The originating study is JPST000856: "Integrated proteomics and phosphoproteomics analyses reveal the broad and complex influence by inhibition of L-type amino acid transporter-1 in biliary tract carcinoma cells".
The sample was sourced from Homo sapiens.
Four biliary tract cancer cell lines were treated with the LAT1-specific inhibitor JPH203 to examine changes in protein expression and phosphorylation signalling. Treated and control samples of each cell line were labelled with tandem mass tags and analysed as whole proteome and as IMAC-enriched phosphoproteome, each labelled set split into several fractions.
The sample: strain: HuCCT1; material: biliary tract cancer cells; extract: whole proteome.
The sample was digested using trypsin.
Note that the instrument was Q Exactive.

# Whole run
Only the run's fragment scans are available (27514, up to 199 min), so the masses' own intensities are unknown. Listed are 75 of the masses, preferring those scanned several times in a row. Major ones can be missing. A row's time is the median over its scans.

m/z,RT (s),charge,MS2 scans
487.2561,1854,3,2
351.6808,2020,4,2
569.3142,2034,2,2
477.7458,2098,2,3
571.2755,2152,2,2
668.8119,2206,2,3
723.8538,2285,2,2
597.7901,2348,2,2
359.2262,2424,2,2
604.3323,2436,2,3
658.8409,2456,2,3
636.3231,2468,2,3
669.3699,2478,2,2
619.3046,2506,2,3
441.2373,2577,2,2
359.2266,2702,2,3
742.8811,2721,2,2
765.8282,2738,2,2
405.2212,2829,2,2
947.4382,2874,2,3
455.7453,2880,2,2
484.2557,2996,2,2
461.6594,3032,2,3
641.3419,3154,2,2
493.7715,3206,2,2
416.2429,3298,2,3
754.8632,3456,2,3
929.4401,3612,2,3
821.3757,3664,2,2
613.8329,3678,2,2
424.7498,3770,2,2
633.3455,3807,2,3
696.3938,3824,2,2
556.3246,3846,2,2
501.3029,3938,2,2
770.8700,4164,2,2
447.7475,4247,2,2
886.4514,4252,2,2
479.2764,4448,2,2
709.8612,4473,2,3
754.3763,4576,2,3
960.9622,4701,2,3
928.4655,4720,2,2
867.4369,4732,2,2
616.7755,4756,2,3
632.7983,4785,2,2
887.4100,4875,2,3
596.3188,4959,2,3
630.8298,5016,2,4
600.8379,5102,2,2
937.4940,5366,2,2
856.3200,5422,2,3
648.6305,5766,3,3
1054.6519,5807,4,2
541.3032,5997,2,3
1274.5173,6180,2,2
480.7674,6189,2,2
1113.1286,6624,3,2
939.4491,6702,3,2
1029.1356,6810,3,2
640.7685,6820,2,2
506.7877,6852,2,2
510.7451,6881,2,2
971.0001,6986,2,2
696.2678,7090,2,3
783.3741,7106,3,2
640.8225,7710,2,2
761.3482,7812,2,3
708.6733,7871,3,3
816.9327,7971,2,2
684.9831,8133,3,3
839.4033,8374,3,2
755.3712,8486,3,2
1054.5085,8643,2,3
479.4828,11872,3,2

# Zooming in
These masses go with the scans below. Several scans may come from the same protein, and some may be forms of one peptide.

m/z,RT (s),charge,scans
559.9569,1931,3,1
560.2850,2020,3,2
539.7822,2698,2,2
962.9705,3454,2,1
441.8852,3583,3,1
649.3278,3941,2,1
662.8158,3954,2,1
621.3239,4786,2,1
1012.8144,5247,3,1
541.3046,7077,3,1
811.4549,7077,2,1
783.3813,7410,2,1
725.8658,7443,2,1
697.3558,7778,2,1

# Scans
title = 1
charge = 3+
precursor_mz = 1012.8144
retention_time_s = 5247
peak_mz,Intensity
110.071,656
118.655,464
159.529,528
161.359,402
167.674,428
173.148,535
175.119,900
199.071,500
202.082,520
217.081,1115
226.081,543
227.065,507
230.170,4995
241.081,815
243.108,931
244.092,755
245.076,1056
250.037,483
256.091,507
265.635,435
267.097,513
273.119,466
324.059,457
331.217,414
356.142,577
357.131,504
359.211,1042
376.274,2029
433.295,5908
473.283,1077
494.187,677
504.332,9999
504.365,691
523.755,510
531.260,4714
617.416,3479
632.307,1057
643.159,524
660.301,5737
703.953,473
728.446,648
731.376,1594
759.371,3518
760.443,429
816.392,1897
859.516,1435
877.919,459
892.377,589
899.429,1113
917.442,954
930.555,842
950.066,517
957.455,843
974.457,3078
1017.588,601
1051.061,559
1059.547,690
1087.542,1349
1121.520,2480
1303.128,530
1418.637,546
Peptide call: [+229.1629]-EGDEVGTGITDDNEDENSANQIAGK[+229.1629]
How sure: 99%
Protein: Integrator complex subunit 14 (INTS14, Q96SY0)
Explained peaks: {"y(3)": 504.33, "y(2)": 433.30, "b(4)": 660.30, "cleaved tag": 230.17, "b(3)": 531.26, "b(5)": 759.37, "y(4)": 617.42, "b(8)": 974.46, "y(1)": 376.27, "b(6)": 816.39, "a(5)": 731.38, "y(6)": 859.52, "b(9)": 1087.54, "int TD": 217.08, "b(7)-H2O": 899.43, "a(4)": 632.31, "int DE": 245.08, "b(1)": 359.21, "b(7)": 917.44, "int NQ": 243.11, "y(7)": 930.56, "int NE": 244.09, "a(9)": 1059.55, "y(5)-NH3": 728.45, "y(8)": 1017.59, "b(12)": 1418.64, "int NE-H2O": 226.08, "int NS": 202.08, "int DE-H2O": 227.07, "int TD-H2O": 199.07, "int NSA": 273.12, "a(1)": 331.22}

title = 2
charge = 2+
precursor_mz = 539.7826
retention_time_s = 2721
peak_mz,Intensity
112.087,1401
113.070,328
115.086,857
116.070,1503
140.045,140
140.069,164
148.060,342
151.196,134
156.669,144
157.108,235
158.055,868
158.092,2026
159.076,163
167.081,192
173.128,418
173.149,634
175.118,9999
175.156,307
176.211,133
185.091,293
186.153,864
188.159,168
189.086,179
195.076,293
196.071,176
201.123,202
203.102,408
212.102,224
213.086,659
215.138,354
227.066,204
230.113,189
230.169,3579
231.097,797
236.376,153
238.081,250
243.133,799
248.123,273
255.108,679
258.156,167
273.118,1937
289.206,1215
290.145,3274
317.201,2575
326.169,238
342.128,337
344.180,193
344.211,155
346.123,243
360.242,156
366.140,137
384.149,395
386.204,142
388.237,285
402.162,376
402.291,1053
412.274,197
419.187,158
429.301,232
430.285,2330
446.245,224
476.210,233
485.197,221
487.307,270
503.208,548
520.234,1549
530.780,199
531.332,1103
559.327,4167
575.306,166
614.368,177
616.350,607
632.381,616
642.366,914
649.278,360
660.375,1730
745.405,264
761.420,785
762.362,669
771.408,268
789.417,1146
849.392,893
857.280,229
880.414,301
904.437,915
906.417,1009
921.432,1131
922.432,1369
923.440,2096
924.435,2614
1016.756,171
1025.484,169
Peptide call: [+229.1629]-SLETEN[+0.9840]R
How sure: 99%
Protein: Keratin, type I cytoskeletal 18 (KRT18, P05783) (or a close relative)
Explained peaks: {"y(1)": 175.12, "b(3)": 559.33, "cleaved tag": 230.17, "y(2)": 290.15, "b(1)": 317.20, "b(2)": 430.29, "y(1)-NH3": 158.09, "y(2)-NH3": 273.12, "b(4)": 660.38, "y(4)": 520.23, "imm. R-NH3": 112.09, "a(1)": 289.21, "b(5)": 789.42, "a(3)": 531.33, "a(2)": 402.29, "b(6)": 904.44, "b(4)-H2O": 642.37, "int LE": 243.13, "int ET": 231.10, "a(5)": 761.42, "y(6)": 762.36, "int ET-H2O": 213.09, "a(4)": 632.38, "y(4)-NH3": 503.21, "int ET-CO": 203.10, "y(3)-NH3": 402.16, "y(5)": 649.28, "int LE-CO": 215.14, "b(5)-H2O": 771.41, "int TEN[+0.9840]": 346.12, "int LET-H2O": 326.17, "y(1)-H2O": 157.11, "precursor-H2O^2+": 530.78, "b(2)-H2O": 412.27, "int LET": 344.18, "y(3)": 419.19}

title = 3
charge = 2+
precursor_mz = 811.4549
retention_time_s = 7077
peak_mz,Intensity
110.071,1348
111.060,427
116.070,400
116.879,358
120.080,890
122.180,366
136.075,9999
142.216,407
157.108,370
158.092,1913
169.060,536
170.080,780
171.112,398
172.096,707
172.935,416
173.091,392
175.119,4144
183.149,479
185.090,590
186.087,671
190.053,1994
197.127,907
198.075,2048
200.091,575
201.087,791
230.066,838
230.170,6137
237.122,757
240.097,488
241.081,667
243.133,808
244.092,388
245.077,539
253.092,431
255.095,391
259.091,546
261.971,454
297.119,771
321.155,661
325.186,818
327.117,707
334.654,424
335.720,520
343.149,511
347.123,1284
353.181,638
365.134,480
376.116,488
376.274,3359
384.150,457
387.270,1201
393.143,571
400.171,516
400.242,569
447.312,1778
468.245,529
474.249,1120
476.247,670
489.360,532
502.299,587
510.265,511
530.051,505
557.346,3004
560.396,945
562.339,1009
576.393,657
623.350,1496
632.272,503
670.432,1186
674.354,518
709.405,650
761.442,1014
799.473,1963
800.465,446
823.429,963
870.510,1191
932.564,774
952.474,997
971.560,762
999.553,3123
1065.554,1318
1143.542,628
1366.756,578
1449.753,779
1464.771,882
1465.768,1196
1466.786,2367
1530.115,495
Peptide call: [+229.1629]-VK[+100.0160]LEAEIATYR
How sure: 90%
Protein: Keratin, type I cytoskeletal 18 (KRT18, P05783) (or a close relative)
Explained peaks: {"imm. Y": 136.08, "cleaved tag": 230.17, "y(1)": 175.12, "b(6)": 999.55, "b(2)": 557.35, "b(4)": 799.47, "y(1)-NH3": 158.09, "y(5)": 623.35, "y(9)": 1065.55, "b(5)": 870.51, "b(3)": 670.43, "y(8)": 952.47, "y(7)": 823.43, "a(6)": 971.56, "y(2)-NH3": 321.16, "y(4)": 510.27, "y(1)-H2O": 157.11}

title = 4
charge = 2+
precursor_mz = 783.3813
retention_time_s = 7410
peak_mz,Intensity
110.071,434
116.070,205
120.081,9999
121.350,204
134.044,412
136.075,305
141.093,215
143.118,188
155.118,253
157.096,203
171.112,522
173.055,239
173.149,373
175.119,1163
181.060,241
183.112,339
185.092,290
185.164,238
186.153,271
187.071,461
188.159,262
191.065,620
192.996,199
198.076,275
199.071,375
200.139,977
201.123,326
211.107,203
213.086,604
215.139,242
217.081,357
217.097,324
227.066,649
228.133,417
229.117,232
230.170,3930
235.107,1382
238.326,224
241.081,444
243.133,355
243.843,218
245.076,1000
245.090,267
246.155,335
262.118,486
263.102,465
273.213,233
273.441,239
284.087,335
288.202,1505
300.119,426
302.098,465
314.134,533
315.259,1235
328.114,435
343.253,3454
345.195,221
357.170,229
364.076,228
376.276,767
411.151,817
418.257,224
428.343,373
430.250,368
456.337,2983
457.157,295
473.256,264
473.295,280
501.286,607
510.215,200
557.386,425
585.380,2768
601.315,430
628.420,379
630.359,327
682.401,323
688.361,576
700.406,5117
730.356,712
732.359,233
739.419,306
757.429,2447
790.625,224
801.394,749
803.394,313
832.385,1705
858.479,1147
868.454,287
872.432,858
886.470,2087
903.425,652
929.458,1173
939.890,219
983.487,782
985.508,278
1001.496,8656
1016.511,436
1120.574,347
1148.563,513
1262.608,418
Peptide call: [+229.1629]-LLEDGEDFNLGD
How sure: 99%
Protein: Keratin, type I cytoskeletal 18 (KRT18, P05783) (or a close relative)
Explained peaks: {"imm. F": 120.08, "b(7)": 1001.50, "b(4)": 700.41, "cleaved tag": 230.17, "b(1)": 343.25, "b(2)": 456.34, "b(3)": 585.38, "b(5)": 757.43, "b(6)": 886.47, "int DF-CO": 235.11, "a(1)": 315.26, "a(6)": 858.48, "int ED": 245.08, "int NL-CO": 200.14, "b(7)-H2O": 983.49, "int ED-H2O": 227.07, "y(2)": 191.07, "int LG": 171.11, "b(8)": 1148.56, "int FN": 262.12, "int DF": 263.10, "int EDG": 302.10, "int GE": 187.07, "a(3)": 557.39, "b(9)": 1262.61, "int NL": 228.13, "y(1)": 134.04, "a(2)": 428.34, "int ED-CO": 217.08, "int LE": 243.13, "a(8)": 1120.57, "int EDG-H2O": 284.09, "b(4)-H2O": 682.40, "b(5)-H2O": 739.42, "b(6)-H2O": 868.45, "int LE-CO": 215.14, "y(2)-H2O": 173.06, "int LG-CO": 143.12}

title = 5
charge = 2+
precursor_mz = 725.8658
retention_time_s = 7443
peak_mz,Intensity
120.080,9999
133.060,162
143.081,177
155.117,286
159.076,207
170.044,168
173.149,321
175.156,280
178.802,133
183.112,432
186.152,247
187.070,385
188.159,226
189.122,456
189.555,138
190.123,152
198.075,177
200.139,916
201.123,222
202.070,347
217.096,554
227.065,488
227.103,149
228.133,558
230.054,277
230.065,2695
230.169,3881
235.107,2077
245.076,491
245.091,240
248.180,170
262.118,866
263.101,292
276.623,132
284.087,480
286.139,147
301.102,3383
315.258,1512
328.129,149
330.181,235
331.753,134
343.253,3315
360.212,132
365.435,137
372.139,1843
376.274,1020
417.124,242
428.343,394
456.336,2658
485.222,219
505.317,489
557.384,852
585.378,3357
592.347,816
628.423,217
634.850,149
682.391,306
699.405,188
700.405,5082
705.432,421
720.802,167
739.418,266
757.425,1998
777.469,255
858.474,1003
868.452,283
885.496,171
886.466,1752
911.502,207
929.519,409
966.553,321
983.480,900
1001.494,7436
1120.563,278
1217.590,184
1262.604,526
Relative to scan 4, this peptide measures about 115.03 Da lighter. Shared peaks include that scan's b(1), b(2), b(3), b(4), b(5), b(6), b(7) and b(9).
Peptide call: [+229.1629]-LLEDGEDFNLG
How sure: 99%
Protein: Keratin, type I cytoskeletal 18 (KRT18, P05783) (or a close relative)
Explained peaks: {"imm. F": 120.08, "b(7)": 1001.49, "b(4)": 700.41, "cleaved tag": 230.17, "b(3)": 585.38, "b(1)": 343.25, "b(2)": 456.34, "int DF-CO": 235.11, "b(5)": 757.43, "b(6)": 886.47, "a(1)": 315.26, "a(6)": 858.47, "int NL-CO": 200.14, "b(7)-H2O": 983.48, "int FN": 262.12, "a(3)": 557.38, "int NL": 228.13, "b(9)": 1262.60, "int ED": 245.08, "int ED-H2O": 227.07, "y(2)": 189.12, "a(2)": 428.34, "int GE": 187.07, "b(4)-H2O": 682.39, "int DF": 263.10, "b(6)-H2O": 868.45, "b(5)-H2O": 739.42, "int DGED": 417.12, "int GE-CO": 159.08, "y(2) iso1": 190.12, "y(3)-NH3": 286.14}

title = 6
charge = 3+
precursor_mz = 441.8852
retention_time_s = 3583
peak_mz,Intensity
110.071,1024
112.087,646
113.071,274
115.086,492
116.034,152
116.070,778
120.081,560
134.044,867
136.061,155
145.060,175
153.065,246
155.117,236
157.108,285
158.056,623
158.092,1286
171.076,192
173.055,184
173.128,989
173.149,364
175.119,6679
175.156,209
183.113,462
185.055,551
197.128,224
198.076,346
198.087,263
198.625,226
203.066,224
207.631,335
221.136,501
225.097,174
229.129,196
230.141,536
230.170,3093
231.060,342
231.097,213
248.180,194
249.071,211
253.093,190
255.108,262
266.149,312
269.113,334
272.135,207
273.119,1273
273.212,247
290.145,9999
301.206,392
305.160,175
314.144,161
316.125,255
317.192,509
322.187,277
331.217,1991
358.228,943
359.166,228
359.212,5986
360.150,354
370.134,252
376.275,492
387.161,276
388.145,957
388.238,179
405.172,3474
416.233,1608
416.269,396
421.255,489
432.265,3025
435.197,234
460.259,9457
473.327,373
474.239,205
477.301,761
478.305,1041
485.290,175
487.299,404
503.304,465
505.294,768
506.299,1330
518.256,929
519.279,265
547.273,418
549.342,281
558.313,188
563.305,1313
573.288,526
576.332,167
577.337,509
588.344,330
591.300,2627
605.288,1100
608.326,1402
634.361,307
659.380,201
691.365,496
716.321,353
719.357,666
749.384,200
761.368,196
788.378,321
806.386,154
Peptide call: [+229.1629]-ETMQSLN[+0.9840]DR
How sure: 99%
Protein: Keratin, type I cytoskeletal 18 (KRT18, P05783) (or a close relative)
Explained peaks: {"y(2)": 290.15, "b(2)": 460.26, "y(1)": 175.12, "b(1)": 359.21, "y(3)": 405.17, "cleaved tag": 230.17, "a(2)": 432.27, "b(3)": 591.30, "a(1)": 331.22, "a(3)": 563.31, "y(1)-NH3": 158.09, "y(2)-NH3": 273.12, "y(5)": 605.29, "y(3)-NH3": 388.15, "y(4)": 518.26, "b(4)": 719.36, "imm. R-NH3": 112.09, "b(3)-H2O": 573.29, "a(4)": 691.37, "y(6)-NH3": 716.32, "int N[+0.9840]D": 231.06, "b(5)-H2O": 788.38, "y(1)-H2O": 157.11, "y(3)-H2O": 387.16, "int N[+0.9840]D-CO": 203.07, "y(2)-H2O": 272.14, "b(5)": 806.39}

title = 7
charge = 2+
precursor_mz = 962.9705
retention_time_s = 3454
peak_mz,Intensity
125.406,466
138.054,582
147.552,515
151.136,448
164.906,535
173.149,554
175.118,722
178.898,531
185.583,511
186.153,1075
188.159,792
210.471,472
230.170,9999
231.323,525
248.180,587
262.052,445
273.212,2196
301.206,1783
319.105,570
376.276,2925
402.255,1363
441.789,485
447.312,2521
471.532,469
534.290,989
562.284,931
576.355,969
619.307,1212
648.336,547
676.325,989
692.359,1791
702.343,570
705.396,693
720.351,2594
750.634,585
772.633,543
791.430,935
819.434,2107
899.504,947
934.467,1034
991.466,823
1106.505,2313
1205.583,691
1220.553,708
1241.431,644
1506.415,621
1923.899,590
Peptide call: [+229.1629]-ATC[+57.0215]GTVGDDNEEAK[+229.1629]
How sure: 99%
Protein: Coilin (COIL, P38432)
Explained peaks: {"cleaved tag": 230.17, "y(1)": 376.28, "b(5)": 720.35, "y(2)": 447.31, "b(9)": 1106.51, "a(1)": 273.21, "a(5)": 692.36, "b(1)": 301.21, "b(2)": 402.26, "b(4)": 619.31, "y(6)": 934.47, "a(3)": 534.29, "y(3)": 576.36, "b(3)": 562.28, "b(8)": 991.47, "y(4)": 705.40, "y(9)": 1205.58, "int TC[+57.0215]G": 319.11, "b(5)-H2O": 702.34}

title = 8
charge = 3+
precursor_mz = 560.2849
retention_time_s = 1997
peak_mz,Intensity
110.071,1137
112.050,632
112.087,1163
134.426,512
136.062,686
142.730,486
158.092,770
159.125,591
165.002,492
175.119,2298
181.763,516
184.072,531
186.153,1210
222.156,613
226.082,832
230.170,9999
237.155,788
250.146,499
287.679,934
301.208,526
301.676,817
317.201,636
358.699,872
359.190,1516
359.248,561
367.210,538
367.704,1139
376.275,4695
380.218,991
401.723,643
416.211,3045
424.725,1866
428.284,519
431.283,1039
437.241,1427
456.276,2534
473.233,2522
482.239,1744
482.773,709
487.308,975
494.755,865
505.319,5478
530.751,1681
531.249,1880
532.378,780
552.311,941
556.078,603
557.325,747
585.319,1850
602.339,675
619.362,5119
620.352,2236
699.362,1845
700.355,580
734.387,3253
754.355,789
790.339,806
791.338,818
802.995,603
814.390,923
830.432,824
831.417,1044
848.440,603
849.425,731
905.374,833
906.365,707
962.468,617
Peptide call: [+229.1629]-SREN[+0.9840]NNN[+0.9840]NEK[+229.1629]
How sure: 45%
Alternatives: [+229.1629]-SRENN[+0.9840]NN[+0.9840]NEK[+229.1629] 30%; [+229.1629]-SREN[+0.9840]NNNN[+0.9840]EK[+229.1629] 15%; [+229.1629]-SRENN[+0.9840]NNN[+0.9840]EK[+229.1629] 10%
Protein: Coilin (COIL, P38432)
Explained peaks (first sequence): {"cleaved tag": 230.17, "y(2)": 505.32, "y(3)": 619.36, "y(1)": 376.28, "y(4)": 734.39, "b(5)^2+": 416.21, "b(2)-NH3": 456.28, "b(6)^2+": 473.23, "b(7)^2+ iso1": 531.25, "y(5)^2+": 424.73, "b(3)-NH3": 585.32, "b(4)-H2O": 699.36, "b(7)^2+": 530.75, "b(4)^2+": 359.19, "imm. R-NH3": 112.09, "b(5)": 831.42, "y(2)-H2O": 487.31, "b(5)-NH3": 814.39, "y(5)-H2O": 830.43, "b(3)^2+": 301.68, "b(2)^2+": 237.16, "b(3)": 602.34, "b(1)": 317.20, "y(6)": 962.47, "y(5)": 848.44, "b(4)-NH3": 700.36, "y(1)-NH3": 359.25}

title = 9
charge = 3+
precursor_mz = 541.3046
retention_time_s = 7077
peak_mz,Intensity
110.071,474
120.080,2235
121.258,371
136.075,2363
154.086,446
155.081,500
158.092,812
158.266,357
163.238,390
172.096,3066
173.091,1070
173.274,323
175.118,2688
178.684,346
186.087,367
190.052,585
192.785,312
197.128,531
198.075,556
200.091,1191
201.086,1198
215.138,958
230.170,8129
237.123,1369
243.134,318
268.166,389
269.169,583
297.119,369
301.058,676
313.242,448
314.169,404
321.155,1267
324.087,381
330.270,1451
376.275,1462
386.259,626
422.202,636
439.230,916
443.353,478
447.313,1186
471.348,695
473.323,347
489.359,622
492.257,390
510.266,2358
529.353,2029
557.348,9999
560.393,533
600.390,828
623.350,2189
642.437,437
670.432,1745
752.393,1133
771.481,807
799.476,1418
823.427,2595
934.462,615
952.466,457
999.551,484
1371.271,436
Same neutral mass as scan 3, at another charge and at about the same time. Recurring here: scan 3's b(3), b(4), b(6), y(1), y(4), y(5), y(7) and y(8).
Peptide call: [+229.1629]-VK[+100.0160]LEAEIATYR
How sure: 90%
Protein: Keratin, type I cytoskeletal 18 (KRT18, P05783) (or a close relative)
Explained peaks: {"b(2)": 557.35, "cleaved tag": 230.17, "y(1)": 175.12, "y(7)": 823.43, "imm. Y": 136.08, "y(4)": 510.27, "y(5)": 623.35, "a(2)": 529.35, "b(3)": 670.43, "b(4)": 799.48, "y(2)-NH3": 321.16, "int EA": 201.09, "y(6)": 752.39, "int AT": 173.09, "int LE-CO": 215.14, "y(3)": 439.23, "y(1)-NH3": 158.09, "a(4)": 771.48, "y(3)-NH3": 422.20, "y(8)-H2O": 934.46, "int AT-H2O": 155.08, "b(6)": 999.55, "y(8)": 952.47, "a(3)": 642.44, "int LEA": 314.17, "y(4)-H2O": 492.26, "int LE": 243.13}

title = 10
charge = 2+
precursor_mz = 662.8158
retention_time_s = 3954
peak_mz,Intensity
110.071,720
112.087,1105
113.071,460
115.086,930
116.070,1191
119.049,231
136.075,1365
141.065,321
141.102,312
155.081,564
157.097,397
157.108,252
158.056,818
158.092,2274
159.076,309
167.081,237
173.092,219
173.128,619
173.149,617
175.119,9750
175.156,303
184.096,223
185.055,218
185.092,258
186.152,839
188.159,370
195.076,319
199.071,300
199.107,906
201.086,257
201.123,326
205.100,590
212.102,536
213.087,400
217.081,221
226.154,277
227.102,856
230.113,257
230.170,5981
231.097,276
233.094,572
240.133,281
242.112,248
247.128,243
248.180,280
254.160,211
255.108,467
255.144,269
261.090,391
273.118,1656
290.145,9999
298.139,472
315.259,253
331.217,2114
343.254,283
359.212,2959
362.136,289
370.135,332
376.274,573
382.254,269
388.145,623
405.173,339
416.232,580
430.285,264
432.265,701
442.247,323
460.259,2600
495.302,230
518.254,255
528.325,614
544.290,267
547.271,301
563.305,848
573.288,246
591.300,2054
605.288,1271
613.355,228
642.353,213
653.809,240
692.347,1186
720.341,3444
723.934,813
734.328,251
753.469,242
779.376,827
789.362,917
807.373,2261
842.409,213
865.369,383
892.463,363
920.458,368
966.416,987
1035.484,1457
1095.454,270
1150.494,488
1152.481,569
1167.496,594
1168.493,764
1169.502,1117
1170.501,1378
Relative to scan 6, this peptide measures about 0.98 Da heavier. Shared peaks include scan 6's b(1), b(2), b(3), y(1), y(2), y(3), y(4) and y(5). Moved by the same mass: scan 6's b(4) to 720.34, b(5) to 807.37.
Peptide call: [+229.1629]-ETMQ[+0.9840]SLN[+0.9840]DR
How sure: 99%
Protein: Keratin, type I cytoskeletal 18 (KRT18, P05783) (or a close relative)
Explained peaks: {"y(2)": 290.15, "y(1)": 175.12, "cleaved tag": 230.17, "b(4)": 720.34, "b(1)": 359.21, "b(2)": 460.26, "y(1)-NH3": 158.09, "b(5)": 807.37, "a(1)": 331.22, "b(3)": 591.30, "y(2)-NH3": 273.12, "b(7)": 1035.48, "y(5)": 605.29, "a(4)": 692.35, "imm. R-NH3": 112.09, "y(8)": 966.42, "b(5)-H2O": 789.36, "a(3)": 563.31, "a(5)": 779.38, "a(2)": 432.27, "y(3)-NH3": 388.15, "int SL-CO": 173.13, "int TM-CO": 205.10, "int TM": 233.09, "int MQ[+0.9840]": 261.09, "y(7)": 865.37, "b(6)": 920.46, "a(6)": 892.46, "y(3)": 405.17, "int SL": 201.12, "b(2)-H2O": 442.25, "int Q[+0.9840]S-H2O": 199.07, "int TMQ[+0.9840]": 362.14, "y(4)": 518.25, "y(1)-H2O": 157.11, "y(6)": 734.33, "b(3)-H2O": 573.29, "precursor-H2O^2+": 653.81, "int Q[+0.9840]S": 217.08}

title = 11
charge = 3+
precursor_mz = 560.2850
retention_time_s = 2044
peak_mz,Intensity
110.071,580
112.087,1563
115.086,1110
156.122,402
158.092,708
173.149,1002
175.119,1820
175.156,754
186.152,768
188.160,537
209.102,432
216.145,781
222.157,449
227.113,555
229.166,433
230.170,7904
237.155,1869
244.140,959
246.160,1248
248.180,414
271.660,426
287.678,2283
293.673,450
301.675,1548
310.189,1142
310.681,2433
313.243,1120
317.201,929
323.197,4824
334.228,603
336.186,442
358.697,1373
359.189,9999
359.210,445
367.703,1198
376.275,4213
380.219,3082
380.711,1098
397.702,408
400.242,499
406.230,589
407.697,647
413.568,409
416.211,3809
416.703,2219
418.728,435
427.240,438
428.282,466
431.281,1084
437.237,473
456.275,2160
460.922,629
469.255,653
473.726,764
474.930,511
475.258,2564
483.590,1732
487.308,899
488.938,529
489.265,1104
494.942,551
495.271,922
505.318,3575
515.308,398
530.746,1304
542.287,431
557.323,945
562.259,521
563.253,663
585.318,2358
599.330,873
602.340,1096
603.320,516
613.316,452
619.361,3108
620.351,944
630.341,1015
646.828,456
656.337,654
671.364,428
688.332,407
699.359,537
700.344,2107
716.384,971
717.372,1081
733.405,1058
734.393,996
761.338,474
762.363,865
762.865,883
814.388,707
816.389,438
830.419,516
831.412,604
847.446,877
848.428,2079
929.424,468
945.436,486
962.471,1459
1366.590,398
Peptide call: [+229.1629]-SREN[+0.9840]NN[+0.9840]NNEK[+229.1629]
How sure: 60%
Alternatives: [+229.1629]-SREN[+0.9840]N[+0.9840]NNNEK[+229.1629] 30%
Protein: Coilin (COIL, P38432)
Explained peaks (first sequence): {"b(4)^2+": 359.19, "cleaved tag": 230.17, "y(1)": 376.28, "b(5)^2+": 416.21, "y(2)": 505.32, "y(3)": 619.36, "b(3)-NH3": 585.32, "b(2)-NH3": 456.28, "b(4)-NH3": 700.34, "y(5)": 848.43, "b(2)^2+": 237.16, "imm. R-NH3": 112.09, "b(3)^2+": 301.68, "y(6)": 962.47, "y(4)-NH3^2+": 358.70, "b(7)^2+": 530.75, "b(3)": 602.34, "b(4)": 717.37, "y(4)": 733.41, "y(4)-NH3": 716.38, "b(1)": 317.20, "y(2)-H2O": 487.31, "b(6)^2+": 473.73, "b(5)-NH3": 814.39, "b(5)-NH3^2+": 407.70, "b(5)": 831.41, "b(4)-H2O": 699.36, "y(5)-H2O": 830.42, "y(6)-NH3": 945.44, "b(6)-NH3": 929.42}

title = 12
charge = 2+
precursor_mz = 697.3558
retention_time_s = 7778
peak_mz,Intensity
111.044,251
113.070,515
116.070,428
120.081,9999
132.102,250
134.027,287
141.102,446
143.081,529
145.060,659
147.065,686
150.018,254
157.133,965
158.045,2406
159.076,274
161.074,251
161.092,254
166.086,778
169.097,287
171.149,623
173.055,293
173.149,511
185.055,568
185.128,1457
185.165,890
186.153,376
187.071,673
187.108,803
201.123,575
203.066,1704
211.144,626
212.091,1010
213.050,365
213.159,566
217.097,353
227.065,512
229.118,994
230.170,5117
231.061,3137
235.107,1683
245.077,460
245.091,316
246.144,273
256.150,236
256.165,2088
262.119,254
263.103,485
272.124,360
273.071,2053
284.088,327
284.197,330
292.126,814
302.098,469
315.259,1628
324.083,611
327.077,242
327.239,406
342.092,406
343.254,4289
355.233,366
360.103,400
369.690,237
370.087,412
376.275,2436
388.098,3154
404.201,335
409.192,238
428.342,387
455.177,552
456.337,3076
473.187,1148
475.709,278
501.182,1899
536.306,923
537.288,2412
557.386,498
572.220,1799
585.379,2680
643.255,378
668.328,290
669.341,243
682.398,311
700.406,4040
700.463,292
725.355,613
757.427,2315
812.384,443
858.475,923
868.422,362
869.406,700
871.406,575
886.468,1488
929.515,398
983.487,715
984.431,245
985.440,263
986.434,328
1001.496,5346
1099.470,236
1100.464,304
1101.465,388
Relative to scan 5, this peptide measures about 57.02 Da lighter. Recurring here: scan 5's b(1), b(2), b(3), b(4), b(5), b(6) and b(7). Shifted by that mass: that scan's y(2) to 132.10 (y(1) here).
Peptide call: [+229.1629]-LLEDGEDFNL
How sure: 99%
Protein: Keratin, type I cytoskeletal 18 (KRT18, P05783) (or a close relative)
Explained peaks: {"imm. F": 120.08, "b(7)": 1001.50, "cleaved tag": 230.17, "b(1)": 343.25, "b(4)": 700.41, "b(2)": 456.34, "b(3)": 585.38, "b(5)": 757.43, "a(1)": 315.26, "b(6)": 886.47, "y(2)-NH3": 229.12, "a(6)": 858.48, "b(7)-H2O": 983.49, "a(3)": 557.39, "int EDG": 302.10, "a(2)": 428.34, "int EDG-H2O": 284.09, "b(4)-H2O": 682.40, "y(2)": 246.14, "y(1)": 132.10}

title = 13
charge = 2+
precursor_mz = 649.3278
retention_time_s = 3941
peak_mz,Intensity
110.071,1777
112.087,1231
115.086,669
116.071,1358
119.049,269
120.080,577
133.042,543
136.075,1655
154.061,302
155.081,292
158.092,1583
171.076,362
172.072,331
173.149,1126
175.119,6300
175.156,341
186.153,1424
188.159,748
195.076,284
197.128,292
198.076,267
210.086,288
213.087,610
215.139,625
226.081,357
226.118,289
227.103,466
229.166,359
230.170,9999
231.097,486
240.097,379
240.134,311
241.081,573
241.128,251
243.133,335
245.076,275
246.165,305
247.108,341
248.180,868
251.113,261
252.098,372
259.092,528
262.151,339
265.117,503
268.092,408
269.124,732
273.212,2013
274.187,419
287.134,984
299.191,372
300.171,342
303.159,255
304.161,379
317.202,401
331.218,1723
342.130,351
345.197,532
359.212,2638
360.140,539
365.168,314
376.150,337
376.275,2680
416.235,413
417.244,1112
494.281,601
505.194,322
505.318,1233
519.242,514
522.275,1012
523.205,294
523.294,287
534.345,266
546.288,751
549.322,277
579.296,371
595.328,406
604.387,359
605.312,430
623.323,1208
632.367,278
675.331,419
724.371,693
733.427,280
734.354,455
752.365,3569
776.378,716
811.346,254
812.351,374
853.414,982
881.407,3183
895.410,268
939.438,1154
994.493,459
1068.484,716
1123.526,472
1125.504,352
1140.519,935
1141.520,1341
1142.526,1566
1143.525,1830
Peptide call: [+229.1629]-EYTEEIER
How sure: 99%
Protein: Kinesin-like protein KIF11 (KIF11, P52732)
Explained peaks: {"cleaved tag": 230.17, "y(1)": 175.12, "b(4)": 752.37, "b(5)": 881.41, "b(1)": 359.21, "a(1)": 331.22, "imm. Y": 136.08, "y(1)-NH3": 158.09, "imm. R-NH3": 112.09, "b(3)": 623.32, "y(7)": 939.44, "y(3)": 417.24, "b(2)": 522.28, "y(2)-NH3": 287.13, "a(5)": 853.41, "y(4)": 546.29, "y(6)": 776.38, "a(4)": 724.37, "a(2)": 494.28, "int TEE": 360.14, "b(7)": 1123.53, "b(6)": 994.49, "b(4)-H2O": 734.35, "b(3)-H2O": 605.31, "y(5)": 675.33, "a(3)": 595.33, "y(2)": 304.16, "int TEE-H2O": 342.13, "int YTEE": 523.21}

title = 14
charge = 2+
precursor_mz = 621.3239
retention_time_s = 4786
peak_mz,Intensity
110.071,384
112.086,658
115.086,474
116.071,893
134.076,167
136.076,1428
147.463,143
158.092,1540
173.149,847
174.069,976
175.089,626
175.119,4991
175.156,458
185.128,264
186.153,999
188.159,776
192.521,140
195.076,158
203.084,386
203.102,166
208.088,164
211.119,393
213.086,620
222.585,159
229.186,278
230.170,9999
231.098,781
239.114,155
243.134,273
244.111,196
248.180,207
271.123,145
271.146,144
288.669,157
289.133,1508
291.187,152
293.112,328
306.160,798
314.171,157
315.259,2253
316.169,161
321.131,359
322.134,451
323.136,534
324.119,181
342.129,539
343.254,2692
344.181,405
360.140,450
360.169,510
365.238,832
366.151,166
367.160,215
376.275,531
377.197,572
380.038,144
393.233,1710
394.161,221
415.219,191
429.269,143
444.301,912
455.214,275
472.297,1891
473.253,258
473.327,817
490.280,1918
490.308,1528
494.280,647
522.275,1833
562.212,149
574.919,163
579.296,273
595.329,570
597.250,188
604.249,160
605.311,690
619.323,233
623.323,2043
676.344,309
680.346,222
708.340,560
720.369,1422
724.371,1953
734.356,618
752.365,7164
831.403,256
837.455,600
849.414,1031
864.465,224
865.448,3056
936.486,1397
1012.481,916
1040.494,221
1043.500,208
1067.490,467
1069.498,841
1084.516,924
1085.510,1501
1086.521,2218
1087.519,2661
Peptide call: [+229.1629]-YETELAMR
How sure: 99%
Protein: Keratin, type I cytoskeletal 18 (KRT18, P05783) (or a close relative)
Explained peaks: {"cleaved tag": 230.17, "b(4)": 752.37, "y(1)": 175.12, "b(5)": 865.45, "b(3)": 623.32, "a(4)": 724.37, "y(4)": 490.28, "b(2)": 522.28, "b(1)": 393.23, "y(1)-NH3": 158.09, "y(2)-NH3": 289.13, "imm. Y": 136.08, "y(6)": 720.37, "b(6)": 936.49, "y(7)": 849.41, "a(1)": 365.24, "y(2)": 306.16, "int ET": 231.10, "b(3)-H2O": 605.31, "imm. R-NH3": 112.09, "a(2)": 494.28, "int AM-CO": 175.09, "int ET-H2O": 213.09, "b(4)-H2O": 734.36, "a(5)": 837.46, "y(3)": 377.20, "a(3)": 595.33, "int ETE-H2O": 342.13, "y(3)-NH3": 360.17, "int ETE": 360.14, "int TEL": 344.18, "int AM": 203.08, "int EL": 243.13, "int LA": 185.13, "y(4)-NH3": 473.25, "y(7)-H2O": 831.40, "y(5)": 619.32, "int TELA": 415.22, "int ET-CO": 203.10, "int LAM": 316.17, "int ELA": 314.17}

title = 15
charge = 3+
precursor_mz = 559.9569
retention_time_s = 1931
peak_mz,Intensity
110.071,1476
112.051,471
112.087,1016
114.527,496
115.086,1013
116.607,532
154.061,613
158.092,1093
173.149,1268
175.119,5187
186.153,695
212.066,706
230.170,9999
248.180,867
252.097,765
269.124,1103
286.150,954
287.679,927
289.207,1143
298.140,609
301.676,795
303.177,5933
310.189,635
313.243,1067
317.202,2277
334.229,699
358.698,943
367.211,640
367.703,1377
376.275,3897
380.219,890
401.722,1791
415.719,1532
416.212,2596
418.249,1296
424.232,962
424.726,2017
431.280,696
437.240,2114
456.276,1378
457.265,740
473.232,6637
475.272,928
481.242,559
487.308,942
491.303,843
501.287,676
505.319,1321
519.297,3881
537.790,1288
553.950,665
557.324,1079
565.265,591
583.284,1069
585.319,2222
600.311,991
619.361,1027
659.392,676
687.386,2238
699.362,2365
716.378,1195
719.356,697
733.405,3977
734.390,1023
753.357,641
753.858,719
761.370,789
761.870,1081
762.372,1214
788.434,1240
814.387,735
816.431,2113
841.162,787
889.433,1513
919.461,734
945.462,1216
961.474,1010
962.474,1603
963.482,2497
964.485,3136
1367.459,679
Peptide call: [+229.1629]-SRENNN[+0.9840]NNEK[+229.1629]
How sure: 60%
Alternatives: [+229.1629]-SRENN[+0.9840]NNNEK[+229.1629] 35%
Protein: Coilin (COIL, P38432)
Explained peaks (first sequence): {"cleaved tag": 230.17, "b(6)^2+": 473.23, "y(4)": 733.41, "y(1)": 376.28, "b(4)-NH3": 699.36, "b(1)": 317.20, "b(3)-NH3": 585.32, "y(6)": 962.47, "b(5)^2+": 415.72, "b(2)-NH3": 456.28, "y(2)": 505.32, "b(6)": 945.46, "a(1)": 289.21, "y(3)": 619.36, "imm. R-NH3": 112.09, "b(4)^2+": 358.70, "y(2)-H2O": 487.31, "b(3)^2+": 301.68, "precursor-H2O^3+": 553.95}

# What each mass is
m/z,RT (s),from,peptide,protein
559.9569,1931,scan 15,[+229.1629]-SRENNN[+0.9840]NNEK[+229.1629] (site uncertain),COIL
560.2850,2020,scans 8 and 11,[+229.1629]-SREN[+0.9840]NN[+0.9840]NNEK[+229.1629] (site uncertain),COIL
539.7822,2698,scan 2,[+229.1629]-SLETEN[+0.9840]R,KRT18 (or a close relative)
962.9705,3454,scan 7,[+229.1629]-ATC[+57.0215]GTVGDDNEEAK[+229.1629],COIL
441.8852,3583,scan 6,[+229.1629]-ETMQSLN[+0.9840]DR,KRT18 (or a close relative)
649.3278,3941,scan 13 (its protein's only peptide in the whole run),[+229.1629]-EYTEEIER,KIF11 (rests on one peptide)
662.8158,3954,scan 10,[+229.1629]-ETMQ[+0.9840]SLN[+0.9840]DR,KRT18 (or a close relative)
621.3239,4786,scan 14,[+229.1629]-YETELAMR,KRT18 (or a close relative)
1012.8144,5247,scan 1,[+229.1629]-EGDEVGTGITDDNEDENSANQIAGK[+229.1629],INTS14
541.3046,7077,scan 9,[+229.1629]-VK[+100.0160]LEAEIATYR,KRT18 (or a close relative)
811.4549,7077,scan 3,[+229.1629]-VK[+100.0160]LEAEIATYR,KRT18 (or a close relative)
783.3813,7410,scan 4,[+229.1629]-LLEDGEDFNLGD,KRT18 (or a close relative)
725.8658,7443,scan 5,[+229.1629]-LLEDGEDFNLG,KRT18 (or a close relative)
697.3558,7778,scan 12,[+229.1629]-LLEDGEDFNL,KRT18 (or a close relative)

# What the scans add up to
- Scans 2, 3, 4, 5, 6, 9, 10, 12 and 14: 7 peptides of Keratin, type I cytoskeletal 18 (KRT18, P05783). These scans cover residues 82-90, 100-106, 168-175, 371-381 and 383-394 of its 430 residues. 1 of the peptides could also come from a close relative.
- Scans 7, 8, 11 and 15: 2 peptides of Coilin (COIL, P38432). These scans cover residues 135-144 and 168-181 of its 576 residues.